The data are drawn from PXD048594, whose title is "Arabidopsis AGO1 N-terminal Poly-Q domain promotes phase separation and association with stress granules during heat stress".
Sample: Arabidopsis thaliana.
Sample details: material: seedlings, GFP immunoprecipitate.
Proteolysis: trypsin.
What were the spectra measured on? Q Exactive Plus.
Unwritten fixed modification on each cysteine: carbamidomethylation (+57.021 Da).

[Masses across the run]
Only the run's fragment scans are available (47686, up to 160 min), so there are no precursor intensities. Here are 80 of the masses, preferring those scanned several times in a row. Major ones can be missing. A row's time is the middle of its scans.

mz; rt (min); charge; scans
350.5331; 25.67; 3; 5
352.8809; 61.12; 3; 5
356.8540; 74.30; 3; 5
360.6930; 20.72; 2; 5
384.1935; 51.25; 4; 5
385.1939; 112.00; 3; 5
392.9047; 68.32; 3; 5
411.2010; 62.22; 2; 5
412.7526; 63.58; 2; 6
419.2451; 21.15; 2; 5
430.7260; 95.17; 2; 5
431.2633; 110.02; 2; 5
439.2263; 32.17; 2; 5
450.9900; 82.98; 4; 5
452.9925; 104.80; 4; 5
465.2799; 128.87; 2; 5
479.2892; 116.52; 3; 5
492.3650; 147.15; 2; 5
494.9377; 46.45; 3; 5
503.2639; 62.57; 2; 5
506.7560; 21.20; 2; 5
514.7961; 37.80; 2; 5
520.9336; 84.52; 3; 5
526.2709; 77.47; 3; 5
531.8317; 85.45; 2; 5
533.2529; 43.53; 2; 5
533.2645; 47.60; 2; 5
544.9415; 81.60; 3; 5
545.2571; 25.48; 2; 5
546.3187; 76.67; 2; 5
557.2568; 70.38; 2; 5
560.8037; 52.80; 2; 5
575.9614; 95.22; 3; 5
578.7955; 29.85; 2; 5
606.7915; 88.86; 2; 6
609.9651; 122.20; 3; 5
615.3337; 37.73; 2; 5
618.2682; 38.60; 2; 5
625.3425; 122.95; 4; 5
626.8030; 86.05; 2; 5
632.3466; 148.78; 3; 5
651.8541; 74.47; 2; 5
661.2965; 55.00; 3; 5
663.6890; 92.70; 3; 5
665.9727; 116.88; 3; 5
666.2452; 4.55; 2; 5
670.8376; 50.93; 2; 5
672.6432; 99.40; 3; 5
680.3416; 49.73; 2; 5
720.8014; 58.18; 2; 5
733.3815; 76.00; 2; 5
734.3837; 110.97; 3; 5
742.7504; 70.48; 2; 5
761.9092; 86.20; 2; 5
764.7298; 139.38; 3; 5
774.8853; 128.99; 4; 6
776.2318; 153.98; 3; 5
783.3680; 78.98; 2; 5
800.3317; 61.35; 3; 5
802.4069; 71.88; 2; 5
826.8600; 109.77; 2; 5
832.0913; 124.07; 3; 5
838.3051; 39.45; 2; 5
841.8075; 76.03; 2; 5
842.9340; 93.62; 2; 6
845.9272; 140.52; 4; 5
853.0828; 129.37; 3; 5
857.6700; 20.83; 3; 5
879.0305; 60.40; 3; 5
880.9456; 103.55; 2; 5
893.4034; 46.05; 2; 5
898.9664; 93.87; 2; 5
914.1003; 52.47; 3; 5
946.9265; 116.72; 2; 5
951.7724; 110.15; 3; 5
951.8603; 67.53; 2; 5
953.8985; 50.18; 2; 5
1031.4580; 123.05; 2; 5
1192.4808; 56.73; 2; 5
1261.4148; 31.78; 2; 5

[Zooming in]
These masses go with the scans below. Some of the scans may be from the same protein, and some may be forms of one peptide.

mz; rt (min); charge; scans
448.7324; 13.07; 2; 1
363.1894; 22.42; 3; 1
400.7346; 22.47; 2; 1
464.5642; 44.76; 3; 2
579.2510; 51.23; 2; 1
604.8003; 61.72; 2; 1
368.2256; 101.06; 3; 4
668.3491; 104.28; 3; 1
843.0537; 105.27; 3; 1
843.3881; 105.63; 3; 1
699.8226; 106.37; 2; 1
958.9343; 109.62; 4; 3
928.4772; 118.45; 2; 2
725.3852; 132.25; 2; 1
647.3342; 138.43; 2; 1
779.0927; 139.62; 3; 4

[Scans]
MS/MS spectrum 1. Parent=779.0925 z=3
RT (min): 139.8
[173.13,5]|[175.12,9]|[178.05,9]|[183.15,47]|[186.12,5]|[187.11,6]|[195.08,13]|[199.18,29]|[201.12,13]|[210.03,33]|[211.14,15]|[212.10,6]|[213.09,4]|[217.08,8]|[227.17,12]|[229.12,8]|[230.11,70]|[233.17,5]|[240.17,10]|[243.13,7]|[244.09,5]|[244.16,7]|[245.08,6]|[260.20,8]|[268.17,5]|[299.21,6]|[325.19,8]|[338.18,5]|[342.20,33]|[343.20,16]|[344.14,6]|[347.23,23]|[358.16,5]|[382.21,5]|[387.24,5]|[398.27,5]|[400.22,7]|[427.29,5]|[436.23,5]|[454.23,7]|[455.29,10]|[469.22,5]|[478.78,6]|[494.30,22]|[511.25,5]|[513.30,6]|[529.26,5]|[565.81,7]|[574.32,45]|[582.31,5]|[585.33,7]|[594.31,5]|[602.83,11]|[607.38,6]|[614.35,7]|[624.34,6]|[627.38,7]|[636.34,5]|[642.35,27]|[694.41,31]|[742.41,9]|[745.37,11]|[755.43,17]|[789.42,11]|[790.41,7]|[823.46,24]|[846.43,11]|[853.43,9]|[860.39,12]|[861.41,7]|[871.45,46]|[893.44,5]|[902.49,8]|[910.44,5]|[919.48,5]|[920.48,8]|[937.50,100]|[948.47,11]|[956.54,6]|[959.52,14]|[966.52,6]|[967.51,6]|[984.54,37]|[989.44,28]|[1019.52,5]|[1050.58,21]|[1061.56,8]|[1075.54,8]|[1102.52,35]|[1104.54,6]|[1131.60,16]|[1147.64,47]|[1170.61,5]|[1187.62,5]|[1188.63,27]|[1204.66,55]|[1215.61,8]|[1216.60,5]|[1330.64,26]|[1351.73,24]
Peptide call: TQIGKVDEIFGPINESLFSIK
Assignment confidence: almost certain, 99%
From: Putative H/ACA ribonucleoprotein complex subunit 1-like protein 1 (At3g03920, Q8VZT0)
Marked peaks:
  173.13 internal SL-CO
  183.15 internal PI-CO
  186.12 internal GK
  201.12 internal SL
  211.14 internal PI
  212.10 b2-H2O
  213.09 b2-NH3
  217.08 internal ES
  230.11 b2
  243.13 internal EI
  244.09 internal NE
  245.08 internal DE
  260.20 y2
  268.17 internal GPI
  299.21 internal IGK
  325.19 b3-H2O
  343.20 b3
  344.14 internal VDE
  347.23 y3
  358.16 internal DEI
  382.21 b4-H2O
  398.27 internal IGKV
  400.22 b4
  436.23 b8(2+)
  454.23 internal PINE
  494.30 y4
  565.81 y10-NH3(2+)
  574.32 y10(2+)
  594.31 y11-NH3(2+)
  602.83 y11(2+)
  607.38 y5
  627.38 b6
  694.41 y6
  742.41 b7
  823.46 y7
  846.43 y15-NH3(2+)
  871.45 b8
  919.48 y8-H2O
  920.48 y8-NH3
  937.50 y8
  956.54 a9
  959.52 y17-H2O(2+)
  966.52 b9-H2O
  967.51 b9-NH3
  984.54 b9
  1050.58 y9
  1131.60 b10
  1147.64 y10
  1170.61 b11-H2O
  1187.62 y11-NH3
  1188.63 b11
  1204.66 y11
  1351.73 y12

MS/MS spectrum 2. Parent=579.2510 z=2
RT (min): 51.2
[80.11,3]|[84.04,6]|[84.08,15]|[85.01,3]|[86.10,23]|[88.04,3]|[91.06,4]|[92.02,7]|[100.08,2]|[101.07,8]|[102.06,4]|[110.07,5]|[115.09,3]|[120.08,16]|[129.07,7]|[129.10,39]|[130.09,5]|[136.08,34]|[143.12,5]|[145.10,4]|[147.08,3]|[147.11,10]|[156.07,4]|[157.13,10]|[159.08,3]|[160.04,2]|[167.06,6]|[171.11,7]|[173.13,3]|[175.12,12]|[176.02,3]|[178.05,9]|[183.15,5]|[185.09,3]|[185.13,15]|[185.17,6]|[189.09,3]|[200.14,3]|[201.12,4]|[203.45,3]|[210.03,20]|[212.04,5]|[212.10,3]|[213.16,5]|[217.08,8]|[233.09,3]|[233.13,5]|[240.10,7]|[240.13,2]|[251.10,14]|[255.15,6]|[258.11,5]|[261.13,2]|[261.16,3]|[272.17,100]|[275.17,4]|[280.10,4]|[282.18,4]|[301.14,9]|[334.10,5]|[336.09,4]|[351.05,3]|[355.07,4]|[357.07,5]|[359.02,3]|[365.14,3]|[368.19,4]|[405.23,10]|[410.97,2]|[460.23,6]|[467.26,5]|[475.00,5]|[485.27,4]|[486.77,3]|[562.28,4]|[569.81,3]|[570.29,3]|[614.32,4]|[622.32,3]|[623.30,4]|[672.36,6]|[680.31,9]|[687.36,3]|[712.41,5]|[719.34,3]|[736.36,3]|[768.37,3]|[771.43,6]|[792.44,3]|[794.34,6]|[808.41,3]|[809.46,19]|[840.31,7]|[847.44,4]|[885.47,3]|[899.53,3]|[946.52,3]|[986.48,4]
Peptide call: TDFNGYGNNR
Assignment confidence: highly likely, 90%
From: Nuclear transport factor 2 (NTF2) family protein with RNA binding (RRM-RBD-RNP motifs) domain-containing protein (At3g25150, F4J8X6)
Marked peaks:
  88.04 D immonium
  120.08 F immonium
  136.08 Y immonium
  175.12 y1
  189.09 a2
  217.08 b2
  460.23 y4
  623.30 y5
  680.31 y6
  794.34 y7

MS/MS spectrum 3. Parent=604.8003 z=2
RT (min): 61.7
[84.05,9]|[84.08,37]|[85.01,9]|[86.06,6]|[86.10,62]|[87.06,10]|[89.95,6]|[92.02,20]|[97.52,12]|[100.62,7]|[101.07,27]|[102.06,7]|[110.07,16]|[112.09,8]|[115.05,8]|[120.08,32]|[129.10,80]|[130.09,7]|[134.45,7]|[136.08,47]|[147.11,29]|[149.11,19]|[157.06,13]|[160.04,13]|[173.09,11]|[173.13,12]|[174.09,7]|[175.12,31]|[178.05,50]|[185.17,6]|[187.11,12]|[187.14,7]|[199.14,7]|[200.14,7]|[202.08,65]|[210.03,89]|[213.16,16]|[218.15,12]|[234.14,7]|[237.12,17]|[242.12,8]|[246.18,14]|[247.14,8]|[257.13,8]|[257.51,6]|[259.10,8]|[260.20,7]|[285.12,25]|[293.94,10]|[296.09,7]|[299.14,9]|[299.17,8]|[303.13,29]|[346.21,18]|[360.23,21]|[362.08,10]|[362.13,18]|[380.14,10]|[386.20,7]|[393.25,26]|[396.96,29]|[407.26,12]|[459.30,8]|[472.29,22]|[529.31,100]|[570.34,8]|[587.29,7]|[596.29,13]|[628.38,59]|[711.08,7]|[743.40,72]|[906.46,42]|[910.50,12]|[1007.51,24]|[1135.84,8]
Peptide call: SNTYDVGPVTR
Assignment confidence: almost certain, 99%
From: SUN domain-containing protein 2 (SUN2, Q9SG79)
Marked peaks:
  87.06 N immonium
  112.09 R-NH3 immonium
  136.08 Y immonium
  174.09 a2
  175.12 y1
  202.08 b2
  285.12 b3-H2O
  303.13 b3
  362.13 internal TYD-H2O
  380.14 internal TYD
  472.29 y4
  529.31 y5
  596.29 parent-NH3(2+)
  628.38 y6
  743.40 y7
  906.46 y8
  1007.51 y9

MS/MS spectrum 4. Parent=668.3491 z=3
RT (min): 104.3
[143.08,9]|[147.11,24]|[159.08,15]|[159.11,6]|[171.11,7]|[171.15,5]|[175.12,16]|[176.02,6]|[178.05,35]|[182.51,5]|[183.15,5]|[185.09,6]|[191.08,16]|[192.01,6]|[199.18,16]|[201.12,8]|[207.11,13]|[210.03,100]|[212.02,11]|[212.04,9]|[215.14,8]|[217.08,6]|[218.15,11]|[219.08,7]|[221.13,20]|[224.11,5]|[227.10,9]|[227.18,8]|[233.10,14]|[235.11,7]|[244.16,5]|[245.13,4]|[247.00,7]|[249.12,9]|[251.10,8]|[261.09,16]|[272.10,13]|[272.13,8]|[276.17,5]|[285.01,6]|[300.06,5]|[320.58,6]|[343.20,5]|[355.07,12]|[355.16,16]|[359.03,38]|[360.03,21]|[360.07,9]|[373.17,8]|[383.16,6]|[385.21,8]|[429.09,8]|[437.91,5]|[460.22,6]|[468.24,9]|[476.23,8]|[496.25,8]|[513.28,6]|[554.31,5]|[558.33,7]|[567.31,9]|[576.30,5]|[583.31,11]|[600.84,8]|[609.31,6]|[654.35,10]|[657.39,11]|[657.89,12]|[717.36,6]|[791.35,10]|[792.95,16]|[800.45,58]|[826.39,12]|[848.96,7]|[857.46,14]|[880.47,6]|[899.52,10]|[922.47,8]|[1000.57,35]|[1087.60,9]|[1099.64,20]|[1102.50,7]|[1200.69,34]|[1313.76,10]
Peptide call: ASMEN[Deamidated]GVLTVTVPKVEEAK
Assignment confidence: highly likely, 90%
From: 17.8 kDa class I heat shock protein (HSP17.8, Q9LNW0)
Marked peaks:
  147.11 y1
  159.08 b2
  201.12 y2-NH3
  218.15 y2
  272.10 b3-H2O
  343.20 y6-H2O(2+)
  385.21 internal N[Deamidated]GVL
  476.23 y4
  583.31 internal PKVEE
  600.84 y11(2+)
  654.35 internal PKVEEA
  657.39 y12(2+)
  657.89 y12(2+)+i
  792.95 y15(2+)
  800.45 y7
  848.96 y16-NH3(2+)
  857.46 y16(2+)
  899.52 y8
  1000.57 y9
  1099.64 y10
  1200.69 y11
  1313.76 y12

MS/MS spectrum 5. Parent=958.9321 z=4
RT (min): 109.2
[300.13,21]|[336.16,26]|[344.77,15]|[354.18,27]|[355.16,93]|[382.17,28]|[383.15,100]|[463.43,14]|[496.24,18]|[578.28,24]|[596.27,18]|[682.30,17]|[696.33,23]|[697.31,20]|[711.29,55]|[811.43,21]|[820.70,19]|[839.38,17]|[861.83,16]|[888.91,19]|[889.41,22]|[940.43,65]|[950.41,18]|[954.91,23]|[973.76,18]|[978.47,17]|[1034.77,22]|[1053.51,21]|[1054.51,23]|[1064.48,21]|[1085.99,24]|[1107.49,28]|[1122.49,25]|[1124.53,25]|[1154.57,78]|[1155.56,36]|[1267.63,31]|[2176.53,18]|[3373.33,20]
Peptide call: not identified

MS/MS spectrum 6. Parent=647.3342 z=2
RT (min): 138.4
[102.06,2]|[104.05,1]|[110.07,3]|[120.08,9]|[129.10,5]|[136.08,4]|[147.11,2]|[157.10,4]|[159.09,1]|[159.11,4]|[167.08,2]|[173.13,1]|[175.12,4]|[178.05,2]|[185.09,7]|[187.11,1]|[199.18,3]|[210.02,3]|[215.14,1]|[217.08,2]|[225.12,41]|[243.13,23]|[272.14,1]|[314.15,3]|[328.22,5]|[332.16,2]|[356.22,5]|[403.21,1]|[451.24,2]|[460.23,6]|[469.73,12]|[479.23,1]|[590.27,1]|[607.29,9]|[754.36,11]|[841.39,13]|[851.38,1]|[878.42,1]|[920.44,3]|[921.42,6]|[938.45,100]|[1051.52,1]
Peptide call: [Acetyl]-SLIPSFFGNNR
Assignment confidence: almost certain, 99%
From: 17.8 kDa class I heat shock protein (HSP17.8, Q9LNW0) (or a close relative)
Marked peaks:
  102.06 a1
  120.08 F immonium
  157.10 internal PS-CO
  167.08 internal PS-H2O
  175.12 y1
  185.09 internal PS
  215.14 a2
  225.12 b2-H2O
  243.13 b2
  272.14 y2-NH3
  314.15 internal PSF-H2O
  328.22 a3
  332.16 internal PSF
  356.22 b3
  403.21 y3
  460.23 y4
  469.73 y8(2+)
  479.23 internal PSFF
  590.27 y5-NH3
  607.29 y5
  754.36 y6
  841.39 y7
  920.44 y8-H2O
  921.42 y8-NH3
  938.45 y8
  1051.52 y9

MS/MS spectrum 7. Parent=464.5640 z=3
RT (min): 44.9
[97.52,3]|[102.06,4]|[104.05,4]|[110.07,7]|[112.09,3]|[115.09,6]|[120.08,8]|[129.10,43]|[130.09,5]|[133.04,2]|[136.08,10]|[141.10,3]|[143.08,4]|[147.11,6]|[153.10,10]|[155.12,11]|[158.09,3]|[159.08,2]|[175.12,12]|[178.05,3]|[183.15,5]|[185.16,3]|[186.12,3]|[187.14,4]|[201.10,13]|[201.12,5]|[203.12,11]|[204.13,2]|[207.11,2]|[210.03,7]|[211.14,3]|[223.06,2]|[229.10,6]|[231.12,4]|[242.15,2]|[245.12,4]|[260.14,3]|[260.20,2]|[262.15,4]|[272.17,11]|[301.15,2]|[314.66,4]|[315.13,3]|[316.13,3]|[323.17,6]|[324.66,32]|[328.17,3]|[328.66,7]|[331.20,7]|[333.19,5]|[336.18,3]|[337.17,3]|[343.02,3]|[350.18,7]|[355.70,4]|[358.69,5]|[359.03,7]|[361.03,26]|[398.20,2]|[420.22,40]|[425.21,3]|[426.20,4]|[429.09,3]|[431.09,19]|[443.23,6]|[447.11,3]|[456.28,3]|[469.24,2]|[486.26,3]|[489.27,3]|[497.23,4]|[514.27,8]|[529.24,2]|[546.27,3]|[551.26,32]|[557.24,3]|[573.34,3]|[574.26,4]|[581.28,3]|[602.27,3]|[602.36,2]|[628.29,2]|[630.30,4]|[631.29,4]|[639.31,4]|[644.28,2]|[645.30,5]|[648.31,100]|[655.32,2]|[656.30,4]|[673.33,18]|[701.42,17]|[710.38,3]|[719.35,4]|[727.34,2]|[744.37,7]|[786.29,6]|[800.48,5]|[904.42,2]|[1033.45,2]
Peptide call: VMKENAAPMSASR
Assignment confidence: almost certain, 99%
From: Nuclear transport factor 2 (NTF2) family protein with RNA binding (RRM-RBD-RNP motifs) domain-containing protein (At3g25150, F4J8X6)
Marked peaks:
  102.06 E immonium
  104.05 M immonium
  112.09 R-NH3 immonium
  115.09 internal AA-CO
  143.08 internal AA
  158.09 y1-NH3
  159.08 internal SA
  175.12 y1
  201.10 internal PM-CO
  203.12 a2
  229.10 internal PM
  231.12 b2
  245.12 y2-NH3
  260.14 internal MK
  262.15 y2
  315.13 internal ENA
  316.13 internal PMS
  324.66 y6(2+)
  328.17 b6-H2O(2+)
  328.66 b6-NH3(2+)
  333.19 y3
  337.17 b6(2+)
  420.22 y4
  443.23 internal KENA
  551.26 y5
  581.28 y11(2+)
  630.30 y6-H2O
  631.29 y6-NH3
  648.31 y6
  655.32 b6-H2O
  673.33 b6
  719.35 y7
  727.34 b7-NH3
  744.37 b7
Probably co-isolated: KVVISAPSK (2+, m/z 464.79): y1 147.11, y3 331.20, y5 489.27, y7 701.42, y8 800.48

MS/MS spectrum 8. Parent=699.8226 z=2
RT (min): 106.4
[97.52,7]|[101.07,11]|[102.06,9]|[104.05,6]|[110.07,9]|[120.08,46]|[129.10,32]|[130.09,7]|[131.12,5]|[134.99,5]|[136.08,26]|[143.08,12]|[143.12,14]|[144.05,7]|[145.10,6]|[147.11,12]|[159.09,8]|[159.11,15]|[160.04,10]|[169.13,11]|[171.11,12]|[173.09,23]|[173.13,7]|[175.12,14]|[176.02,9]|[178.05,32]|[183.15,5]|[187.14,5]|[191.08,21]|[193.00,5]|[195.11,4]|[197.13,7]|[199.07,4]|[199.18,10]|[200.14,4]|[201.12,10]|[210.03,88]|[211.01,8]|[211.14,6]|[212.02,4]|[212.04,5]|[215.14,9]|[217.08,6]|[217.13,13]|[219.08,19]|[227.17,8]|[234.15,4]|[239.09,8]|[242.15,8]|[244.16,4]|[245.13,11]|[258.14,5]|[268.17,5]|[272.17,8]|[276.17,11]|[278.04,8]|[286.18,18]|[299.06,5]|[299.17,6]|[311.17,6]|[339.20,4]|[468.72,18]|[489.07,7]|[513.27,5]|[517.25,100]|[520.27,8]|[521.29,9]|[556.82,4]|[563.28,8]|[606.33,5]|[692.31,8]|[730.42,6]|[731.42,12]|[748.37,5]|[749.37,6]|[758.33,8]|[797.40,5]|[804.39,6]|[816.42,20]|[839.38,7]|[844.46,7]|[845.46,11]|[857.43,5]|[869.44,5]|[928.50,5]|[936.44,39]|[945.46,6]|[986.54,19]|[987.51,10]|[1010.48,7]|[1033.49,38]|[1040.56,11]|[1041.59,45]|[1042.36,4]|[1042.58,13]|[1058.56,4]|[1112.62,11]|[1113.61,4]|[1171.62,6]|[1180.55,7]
Peptide call: SMFPPFESAETR
Assignment confidence: almost certain, 99%
From: At2g34560 (CCP1, O64691)
Marked peaks:
  102.06 E immonium
  104.05 M immonium
  120.08 F immonium
  175.12 y1
  191.08 a2
  219.08 b2
  276.17 y2
  468.72 y8(2+)
  517.25 y9(2+)
  563.28 y5
  692.31 y6
  839.38 y7
  936.44 y8
  1033.49 y9
  1180.55 y10

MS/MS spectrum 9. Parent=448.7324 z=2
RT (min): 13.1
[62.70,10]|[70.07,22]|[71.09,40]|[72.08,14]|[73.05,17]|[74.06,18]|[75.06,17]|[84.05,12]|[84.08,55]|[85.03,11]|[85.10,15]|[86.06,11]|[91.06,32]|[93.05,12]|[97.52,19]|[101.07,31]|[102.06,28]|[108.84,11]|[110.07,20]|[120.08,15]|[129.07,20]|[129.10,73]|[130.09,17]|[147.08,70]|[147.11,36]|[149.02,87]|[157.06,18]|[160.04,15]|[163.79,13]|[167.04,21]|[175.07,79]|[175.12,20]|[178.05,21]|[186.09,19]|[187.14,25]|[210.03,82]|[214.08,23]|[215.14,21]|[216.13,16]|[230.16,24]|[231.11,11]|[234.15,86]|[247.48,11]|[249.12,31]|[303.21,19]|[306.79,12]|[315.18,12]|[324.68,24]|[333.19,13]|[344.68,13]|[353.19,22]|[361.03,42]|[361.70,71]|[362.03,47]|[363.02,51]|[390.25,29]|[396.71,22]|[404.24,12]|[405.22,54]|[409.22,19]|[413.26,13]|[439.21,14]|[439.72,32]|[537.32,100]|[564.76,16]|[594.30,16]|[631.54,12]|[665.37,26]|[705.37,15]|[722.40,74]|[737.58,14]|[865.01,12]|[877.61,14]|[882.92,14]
Peptide call: SSGQFSRK
Assignment confidence: almost certain, 99%
From: 17.8 kDa class I heat shock protein (HSP17.8, Q9LNW0)
Marked peaks:
  84.05 Q-NH3 immonium
  84.08 K-NH3 immonium
  101.07 Q immonium
  120.08 F immonium
  129.10 y1-H2O
  130.09 y1-NH3
  147.08 a2
  147.11 y1
  157.06 b2-H2O
  175.07 b2
  214.08 b3-H2O
  303.21 y2
  324.68 y5-NH3(2+)
  333.19 y5(2+)
  353.19 y6-NH3(2+)
  361.70 y6(2+)
  390.25 y3
  396.71 y7-NH3(2+)
  405.22 y7(2+)
  537.32 y4
  665.37 y5
  705.37 y6-NH3
  722.40 y6

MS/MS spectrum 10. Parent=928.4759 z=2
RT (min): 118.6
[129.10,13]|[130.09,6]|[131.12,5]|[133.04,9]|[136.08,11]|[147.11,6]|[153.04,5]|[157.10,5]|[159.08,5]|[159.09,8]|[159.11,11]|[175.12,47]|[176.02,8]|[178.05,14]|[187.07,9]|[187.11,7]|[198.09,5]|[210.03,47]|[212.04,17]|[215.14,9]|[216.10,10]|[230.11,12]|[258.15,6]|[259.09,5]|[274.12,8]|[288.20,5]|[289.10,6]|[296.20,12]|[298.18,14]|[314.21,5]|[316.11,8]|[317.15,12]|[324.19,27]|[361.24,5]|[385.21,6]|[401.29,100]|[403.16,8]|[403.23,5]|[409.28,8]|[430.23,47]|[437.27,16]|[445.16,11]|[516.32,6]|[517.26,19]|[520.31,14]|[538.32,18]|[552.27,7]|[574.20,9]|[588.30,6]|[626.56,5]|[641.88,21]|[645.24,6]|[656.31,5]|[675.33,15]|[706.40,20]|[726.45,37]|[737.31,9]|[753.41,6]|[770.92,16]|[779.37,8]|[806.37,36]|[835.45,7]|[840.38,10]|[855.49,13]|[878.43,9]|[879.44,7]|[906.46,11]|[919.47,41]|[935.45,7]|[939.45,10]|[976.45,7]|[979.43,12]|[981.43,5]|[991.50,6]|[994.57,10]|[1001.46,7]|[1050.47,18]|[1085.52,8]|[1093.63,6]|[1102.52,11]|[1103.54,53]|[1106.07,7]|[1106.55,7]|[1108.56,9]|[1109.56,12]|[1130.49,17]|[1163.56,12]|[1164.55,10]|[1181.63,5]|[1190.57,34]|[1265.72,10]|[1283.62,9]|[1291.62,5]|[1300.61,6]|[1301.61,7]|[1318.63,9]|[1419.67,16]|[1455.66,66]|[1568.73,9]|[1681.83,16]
Peptide call: [Acetyl]-SGEEEATVREPLDLIR
Assignment confidence: almost certain, 99%
From: Sm-like protein LSM3B (LSM3B, Q9C6K5)
Marked peaks:
  159.08 a2
  175.12 y1
  187.07 b2
  288.20 y2
  316.11 b3
  401.29 y3
  445.16 b4
  516.32 y4
  574.20 b5
  641.88 y11(2+)
  645.24 b6
  706.40 y12(2+)
  726.45 y6
  770.92 y13(2+)
  835.45 y14(2+)
  855.49 y7
  919.47 parent-H2O(2+)
  994.57 y8-NH3
  1001.46 b9
  1093.63 y9-NH3
  1130.49 b10
  1265.72 y11-NH3
  1455.66 b13
  1568.73 b14
  1681.83 b15

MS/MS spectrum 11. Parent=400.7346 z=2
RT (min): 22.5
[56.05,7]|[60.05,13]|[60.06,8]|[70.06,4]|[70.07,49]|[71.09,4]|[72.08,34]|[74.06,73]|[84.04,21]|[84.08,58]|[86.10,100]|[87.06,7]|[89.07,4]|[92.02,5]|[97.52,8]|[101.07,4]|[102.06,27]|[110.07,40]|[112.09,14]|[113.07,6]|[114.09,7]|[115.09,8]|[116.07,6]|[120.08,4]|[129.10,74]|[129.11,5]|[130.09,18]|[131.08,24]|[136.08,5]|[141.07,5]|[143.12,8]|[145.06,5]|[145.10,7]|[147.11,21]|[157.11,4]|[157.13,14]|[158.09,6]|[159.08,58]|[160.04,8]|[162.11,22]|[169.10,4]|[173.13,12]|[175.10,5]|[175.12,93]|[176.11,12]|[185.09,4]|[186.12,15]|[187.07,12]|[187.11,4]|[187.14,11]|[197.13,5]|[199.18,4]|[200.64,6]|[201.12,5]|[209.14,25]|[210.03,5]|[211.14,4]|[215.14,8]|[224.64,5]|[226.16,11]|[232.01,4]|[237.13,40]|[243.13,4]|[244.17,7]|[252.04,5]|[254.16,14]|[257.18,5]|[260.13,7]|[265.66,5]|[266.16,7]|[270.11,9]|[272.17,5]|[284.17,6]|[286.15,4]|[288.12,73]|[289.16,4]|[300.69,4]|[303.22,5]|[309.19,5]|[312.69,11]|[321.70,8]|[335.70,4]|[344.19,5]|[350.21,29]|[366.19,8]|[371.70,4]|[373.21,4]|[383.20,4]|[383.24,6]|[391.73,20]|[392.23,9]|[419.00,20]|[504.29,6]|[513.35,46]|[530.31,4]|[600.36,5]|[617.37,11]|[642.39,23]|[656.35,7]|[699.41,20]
Peptide call: TGEIPKR
Assignment confidence: highly likely, 95%
From: Nuclear transport factor 2 (NTF2) family protein with RNA binding (RRM-RBD-RNP motifs) domain-containing protein (At3g25150, F4J8X6)
Marked peaks:
  70.07 P immonium
  74.06 a1
  84.04 E-H2O immonium
  84.08 K-NH3 immonium
  86.10 L/I immonium
  102.06 E immonium
  112.09 R-NH3 immonium
  129.11 R immonium
  131.08 a2
  141.07 b2-H2O
  157.11 y1-H2O
  158.09 y1-NH3
  159.08 b2
  175.12 y1
  187.07 internal GE
  211.14 internal IP
  215.14 internal EI-CO
  226.16 internal PK
  243.13 internal EI
  257.18 y4(2+)
  260.13 a3
  270.11 b3-H2O
  288.12 b3
  303.22 y2
  312.69 y5-H2O(2+)
  321.70 y5(2+)
  350.21 y6(2+)
  383.20 b4-H2O
  383.24 y3-NH3
  391.73 parent-H2O(2+)
  392.23 parent-NH3(2+)
  513.35 y4
  642.39 y5
  699.41 y6

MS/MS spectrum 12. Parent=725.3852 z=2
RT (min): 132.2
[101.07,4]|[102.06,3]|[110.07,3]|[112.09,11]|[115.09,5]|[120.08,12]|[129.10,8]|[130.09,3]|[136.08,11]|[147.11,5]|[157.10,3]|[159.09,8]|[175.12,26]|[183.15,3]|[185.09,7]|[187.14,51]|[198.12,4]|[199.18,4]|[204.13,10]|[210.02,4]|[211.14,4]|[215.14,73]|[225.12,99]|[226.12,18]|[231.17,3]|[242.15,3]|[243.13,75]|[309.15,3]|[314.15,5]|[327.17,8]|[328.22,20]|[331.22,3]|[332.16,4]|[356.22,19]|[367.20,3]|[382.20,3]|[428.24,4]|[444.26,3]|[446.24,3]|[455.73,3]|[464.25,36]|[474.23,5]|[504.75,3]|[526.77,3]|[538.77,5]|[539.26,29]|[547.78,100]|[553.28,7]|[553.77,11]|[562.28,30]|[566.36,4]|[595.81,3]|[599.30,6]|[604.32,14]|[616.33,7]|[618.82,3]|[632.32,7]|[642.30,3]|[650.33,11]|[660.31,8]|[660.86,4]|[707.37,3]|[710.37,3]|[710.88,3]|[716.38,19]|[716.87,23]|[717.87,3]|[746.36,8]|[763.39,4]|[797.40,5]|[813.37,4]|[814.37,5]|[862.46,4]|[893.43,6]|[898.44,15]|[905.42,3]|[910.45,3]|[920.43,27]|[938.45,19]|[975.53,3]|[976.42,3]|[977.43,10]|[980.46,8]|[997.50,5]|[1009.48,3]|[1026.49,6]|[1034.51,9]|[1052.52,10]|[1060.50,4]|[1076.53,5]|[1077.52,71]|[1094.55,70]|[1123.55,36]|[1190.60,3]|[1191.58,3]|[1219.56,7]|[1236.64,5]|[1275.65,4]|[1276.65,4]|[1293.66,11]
Relative to scan 6, the neutral mass is about 156.10 Da heavier. The peaks in common include that scan's b2, b3 and y1. Moved by the same mass: that scan's y4 to 616.33 (y5 here), y5 to 763.39 (y6 here), y6 to 910.45 (y7 here), y7 to 997.50 (y8 here), y8 to 1094.55 (y9 here).
Peptide call: [Acetyl]-SLIPSFFGNNRR
Assignment confidence: almost certain, 99%
From: 17.8 kDa class I heat shock protein (HSP17.8, Q9LNW0) (or a close relative)
Marked peaks:
  102.06 a1
  112.09 R-NH3 immonium
  120.08 F immonium
  157.10 internal PS-CO
  175.12 y1
  183.15 internal IP-CO
  185.09 internal PS
  211.14 internal IP
  215.14 a2
  225.12 b2-H2O
  243.13 b2
  314.15 internal PSF-H2O
  328.22 a3
  331.22 y2
  332.16 internal PSF
  356.22 b3
  382.20 y6(2+)
  428.24 y3-NH3
  455.73 y7(2+)
  538.77 y9-H2O(2+)
  539.26 y9-NH3(2+)
  547.78 y9(2+)
  595.81 y10-NH3(2+)
  599.30 y5-NH3
  604.32 y10(2+)
  616.33 y5
  660.86 y11(2+)
  716.38 parent-H2O(2+)
  716.87 parent-NH3(2+)
  746.36 y6-NH3
  763.39 y6
  893.43 y7-NH3
  910.45 y7
  980.46 y8-NH3
  997.50 y8
  1076.53 y9-H2O
  1077.52 y9-NH3
  1094.55 y9
  1190.60 y10-NH3
  1275.65 b11
  1276.65 b11+i
Probably co-isolated: TLLPQTFWPYGK (2+, m/z 725.89): y1 147.11, y2 204.13, y3 367.20, y4 464.25, y5 650.33, y7 898.44, y9 1123.55, y10 1236.64

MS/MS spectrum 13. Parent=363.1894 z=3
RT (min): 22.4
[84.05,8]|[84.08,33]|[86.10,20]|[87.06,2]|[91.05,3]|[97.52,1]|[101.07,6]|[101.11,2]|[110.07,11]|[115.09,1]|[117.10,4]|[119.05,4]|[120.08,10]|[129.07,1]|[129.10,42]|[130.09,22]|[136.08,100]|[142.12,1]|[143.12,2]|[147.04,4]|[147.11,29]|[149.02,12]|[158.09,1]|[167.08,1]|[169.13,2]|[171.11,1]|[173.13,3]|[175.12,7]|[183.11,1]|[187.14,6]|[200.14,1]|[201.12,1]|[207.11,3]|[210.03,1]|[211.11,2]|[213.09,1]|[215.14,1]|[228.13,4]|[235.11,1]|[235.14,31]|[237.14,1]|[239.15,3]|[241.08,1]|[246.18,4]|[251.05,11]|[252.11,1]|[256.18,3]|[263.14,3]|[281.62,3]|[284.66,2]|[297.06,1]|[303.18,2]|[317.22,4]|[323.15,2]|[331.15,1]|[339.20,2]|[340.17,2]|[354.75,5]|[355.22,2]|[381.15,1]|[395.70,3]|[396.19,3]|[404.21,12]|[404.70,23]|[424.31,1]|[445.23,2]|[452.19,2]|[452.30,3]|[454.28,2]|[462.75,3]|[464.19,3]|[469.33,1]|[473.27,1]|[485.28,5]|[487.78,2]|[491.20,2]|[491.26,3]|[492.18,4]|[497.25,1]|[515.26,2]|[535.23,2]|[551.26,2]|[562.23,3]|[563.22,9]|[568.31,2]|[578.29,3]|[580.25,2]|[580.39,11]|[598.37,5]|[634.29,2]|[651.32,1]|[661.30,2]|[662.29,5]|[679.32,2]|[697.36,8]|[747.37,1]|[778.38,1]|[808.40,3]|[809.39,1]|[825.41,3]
Peptide call: YVQENHAVK
Assignment confidence: almost certain, 99%
From: Nuclear transport factor 2 (NTF2) family protein with RNA binding (RRM-RBD-RNP motifs) domain-containing protein (At3g25150, F4J8X6)
Marked peaks:
  84.05 E-H2O immonium
  84.08 K-NH3 immonium
  87.06 N immonium
  101.07 Q immonium
  101.11 K immonium
  110.07 H immonium
  129.10 y1-H2O
  130.09 y1-NH3
  136.08 Y immonium
  143.12 internal AV-CO
  147.11 y1
  171.11 internal AV
  200.14 internal VQ-CO
  228.13 internal VQ
  235.14 a2
  246.18 y2
  252.11 internal NH
  263.14 b2
  284.66 y5(2+)
  317.22 y3
  323.15 internal NHA
  340.17 y6-H2O(2+)
  381.15 internal ENH
  404.21 y7-H2O(2+)
  404.70 y7-NH3(2+)
  452.19 internal ENHA
  454.28 y4
  462.75 y8(2+)
  568.31 y5
  697.36 y6
  808.40 y7-NH3
  825.41 y7

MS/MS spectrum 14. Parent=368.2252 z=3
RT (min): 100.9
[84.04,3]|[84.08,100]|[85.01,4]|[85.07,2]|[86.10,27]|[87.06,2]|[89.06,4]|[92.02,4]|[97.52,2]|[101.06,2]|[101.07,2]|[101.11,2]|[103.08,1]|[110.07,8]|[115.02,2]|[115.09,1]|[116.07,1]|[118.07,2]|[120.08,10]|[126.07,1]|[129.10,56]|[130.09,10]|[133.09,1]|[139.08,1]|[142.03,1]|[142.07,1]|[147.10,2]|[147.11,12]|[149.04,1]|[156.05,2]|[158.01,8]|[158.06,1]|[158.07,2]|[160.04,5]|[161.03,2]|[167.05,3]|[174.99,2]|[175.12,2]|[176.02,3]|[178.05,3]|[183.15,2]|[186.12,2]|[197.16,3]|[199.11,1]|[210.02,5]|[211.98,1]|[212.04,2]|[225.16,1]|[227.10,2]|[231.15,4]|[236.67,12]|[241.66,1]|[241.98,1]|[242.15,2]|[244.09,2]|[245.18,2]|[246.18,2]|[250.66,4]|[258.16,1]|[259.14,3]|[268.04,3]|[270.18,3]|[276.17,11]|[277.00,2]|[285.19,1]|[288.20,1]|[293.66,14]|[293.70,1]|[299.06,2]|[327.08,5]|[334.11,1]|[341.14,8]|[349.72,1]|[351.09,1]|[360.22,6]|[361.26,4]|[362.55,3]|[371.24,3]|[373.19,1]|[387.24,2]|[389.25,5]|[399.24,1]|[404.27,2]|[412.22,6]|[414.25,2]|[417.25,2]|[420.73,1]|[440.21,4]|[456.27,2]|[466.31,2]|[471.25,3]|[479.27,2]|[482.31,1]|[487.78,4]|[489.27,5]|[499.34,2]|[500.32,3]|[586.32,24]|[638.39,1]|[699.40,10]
Peptide call: KFKLPENVK
Assignment confidence: almost certain, 99%
From: 17.8 kDa class I heat shock protein (HSP17.8, Q9LNW0)
Marked peaks:
  84.04 E-H2O immonium
  84.08 K-NH3 immonium
  86.10 L/I immonium
  87.06 N immonium
  101.11 a1
  120.08 F immonium
  129.10 y1-H2O
  130.09 y1-NH3
  147.11 y1
  246.18 y2
  250.66 b4-NH3(2+)
  258.16 b2-H2O
  259.14 b2-NH3
  276.17 b2
  293.66 y5(2+)
  341.14 internal PEN
  360.22 y3
  362.55 parent-NH3(3+)
  387.24 b3-NH3
  389.25 internal FKL
  404.27 b3
  414.25 y7(2+)
  420.73 b7-NH3(2+)
  440.21 internal PENV
  471.25 y4-H2O
  479.27 y8-NH3(2+)
  487.78 y8(2+)
  489.27 y4
  499.34 b4-H2O
  500.32 b4-NH3
  586.32 y5
  699.40 y6

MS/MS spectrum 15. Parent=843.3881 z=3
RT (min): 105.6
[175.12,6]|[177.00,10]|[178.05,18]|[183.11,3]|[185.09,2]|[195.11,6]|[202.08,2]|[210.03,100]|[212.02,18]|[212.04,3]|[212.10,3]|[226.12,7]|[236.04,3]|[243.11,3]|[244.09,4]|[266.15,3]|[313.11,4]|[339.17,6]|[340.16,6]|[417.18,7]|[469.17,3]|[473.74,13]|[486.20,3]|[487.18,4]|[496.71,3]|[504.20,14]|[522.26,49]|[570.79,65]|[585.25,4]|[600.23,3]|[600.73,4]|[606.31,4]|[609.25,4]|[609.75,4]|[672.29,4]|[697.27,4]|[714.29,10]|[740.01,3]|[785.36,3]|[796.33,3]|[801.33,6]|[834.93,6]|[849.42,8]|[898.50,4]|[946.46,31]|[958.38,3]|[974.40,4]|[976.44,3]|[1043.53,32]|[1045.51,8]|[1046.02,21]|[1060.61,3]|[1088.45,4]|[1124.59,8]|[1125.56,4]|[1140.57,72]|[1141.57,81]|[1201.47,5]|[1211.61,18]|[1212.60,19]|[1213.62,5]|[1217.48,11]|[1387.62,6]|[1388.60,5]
Peptide call: SSNQSPNQMNEVAPPPSVEEVMR via the M+1 peak
Assignment confidence: almost certain, 99%
From: Pentatricopeptide repeat-containing protein At2g15690, mitochondrial (PCMP-H66, Q9ZQE5)
Marked peaks:
  175.12 y1
  185.09 internal SP
  195.11 internal PP
  202.08 internal SN
  212.10 internal PN
  243.11 internal NQ
  244.09 internal NE
  266.15 internal APP
  340.16 internal PNQ
  417.18 b4
  473.74 y8(2+)
  486.20 b5-H2O
  487.18 b5-NH3
  504.20 b5
  522.26 y9(2+)
  570.79 y10(2+)
  585.25 internal PNQMN
  606.31 y11(2+)
  714.29 internal PNQMNE
  849.42 y7
  946.46 y8
  974.40 b9
  1043.53 y9
  1088.45 b10
  1140.57 y10
  1141.57 y10+i
  1211.61 y11
  1217.48 b11

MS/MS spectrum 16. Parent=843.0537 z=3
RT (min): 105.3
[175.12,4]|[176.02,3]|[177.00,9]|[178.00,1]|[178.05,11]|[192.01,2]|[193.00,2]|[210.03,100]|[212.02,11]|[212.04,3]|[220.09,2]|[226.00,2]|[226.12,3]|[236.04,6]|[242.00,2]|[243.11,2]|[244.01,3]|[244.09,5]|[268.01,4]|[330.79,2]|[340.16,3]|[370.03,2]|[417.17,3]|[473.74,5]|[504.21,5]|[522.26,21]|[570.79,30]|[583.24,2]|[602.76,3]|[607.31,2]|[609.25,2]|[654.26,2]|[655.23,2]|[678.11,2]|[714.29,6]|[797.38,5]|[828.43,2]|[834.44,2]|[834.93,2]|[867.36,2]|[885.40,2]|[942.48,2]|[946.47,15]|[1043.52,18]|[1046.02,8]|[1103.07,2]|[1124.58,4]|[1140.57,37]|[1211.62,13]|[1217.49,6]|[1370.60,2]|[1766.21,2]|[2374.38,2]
Peptide call: SSNQSPNQMNEVAPPPSVEEVMR
Assignment confidence: highly likely, 90%
From: Pentatricopeptide repeat-containing protein At2g15690, mitochondrial (PCMP-H66, Q9ZQE5)
Marked peaks:
  175.12 y1
  243.11 internal NQ
  244.09 internal NE
  340.16 internal PNQ
  417.17 b4
  473.74 y8(2+)
  504.21 b5
  522.26 y9(2+)
  570.79 y10(2+)
  583.24 b6-H2O
  607.31 internal PPPSVE
  714.29 internal PNQMNE
  946.47 y8
  1043.52 y9
  1140.57 y10
  1211.62 y11
  1217.49 b11

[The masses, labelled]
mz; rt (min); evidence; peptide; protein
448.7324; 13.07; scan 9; SSGQFSRK; HSP17.8
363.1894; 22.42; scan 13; YVQENHAVK; Nuclear transport factor 2 (NTF2) family protein with RNA binding (RRM-RBD-RNP motifs) domain-containing protein (F4J8X6)
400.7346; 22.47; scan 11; TGEIPKR; Nuclear transport factor 2 (NTF2) family protein with RNA binding (RRM-RBD-RNP motifs) domain-containing protein (F4J8X6)
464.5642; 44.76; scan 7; VMKENAAPMSASR; Nuclear transport factor 2 (NTF2) family protein with RNA binding (RRM-RBD-RNP motifs) domain-containing protein (F4J8X6)
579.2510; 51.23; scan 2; TDFNGYGNNR; Nuclear transport factor 2 (NTF2) family protein with RNA binding (RRM-RBD-RNP motifs) domain-containing protein (F4J8X6)
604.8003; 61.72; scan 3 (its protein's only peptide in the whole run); SNTYDVGPVTR; SUN2 (rests on one peptide)
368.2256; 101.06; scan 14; KFKLPENVK; HSP17.8
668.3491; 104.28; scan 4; ASMEN[Deamidated]GVLTVTVPKVEEAK; HSP17.8
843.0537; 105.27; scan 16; SSNQSPNQMNEVAPPPSVEEVMR; PCMP-H66
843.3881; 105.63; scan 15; SSNQSPNQMNEVAPPPSVEEVMR via the M+1 peak; PCMP-H66
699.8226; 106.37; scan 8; SMFPPFESAETR; CCP1
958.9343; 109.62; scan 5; unlabelled; -
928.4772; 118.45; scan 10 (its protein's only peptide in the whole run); [Acetyl]-SGEEEATVREPLDLIR; LSM3B (rests on one peptide)
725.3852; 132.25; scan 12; [Acetyl]-SLIPSFFGNNRR; HSP17.8 (or a close relative)
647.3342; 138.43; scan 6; [Acetyl]-SLIPSFFGNNR; HSP17.8 (or a close relative)
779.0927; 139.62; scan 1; TQIGKVDEIFGPINESLFSIK; At3g03920

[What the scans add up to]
- Scans 2, 7, 11 and 13: 4 peptides of Nuclear transport factor 2 (NTF2) family protein with RNA binding (RRM-RBD-RNP motifs) domain-containing protein (At3g25150, F4J8X6). These scans cover residues 276-284, 337-343, 351-363 and 525-534 of its 587 residues.
- Scans 4, 6, 9, 12 and 14: 5 peptides of 17.8 kDa class I heat shock protein (HSP17.8, Q9LNW0). These scans cover residues 2-13, 106-121 and 127-145 of its 157 residues. 2 of the peptides could also come from a close relative.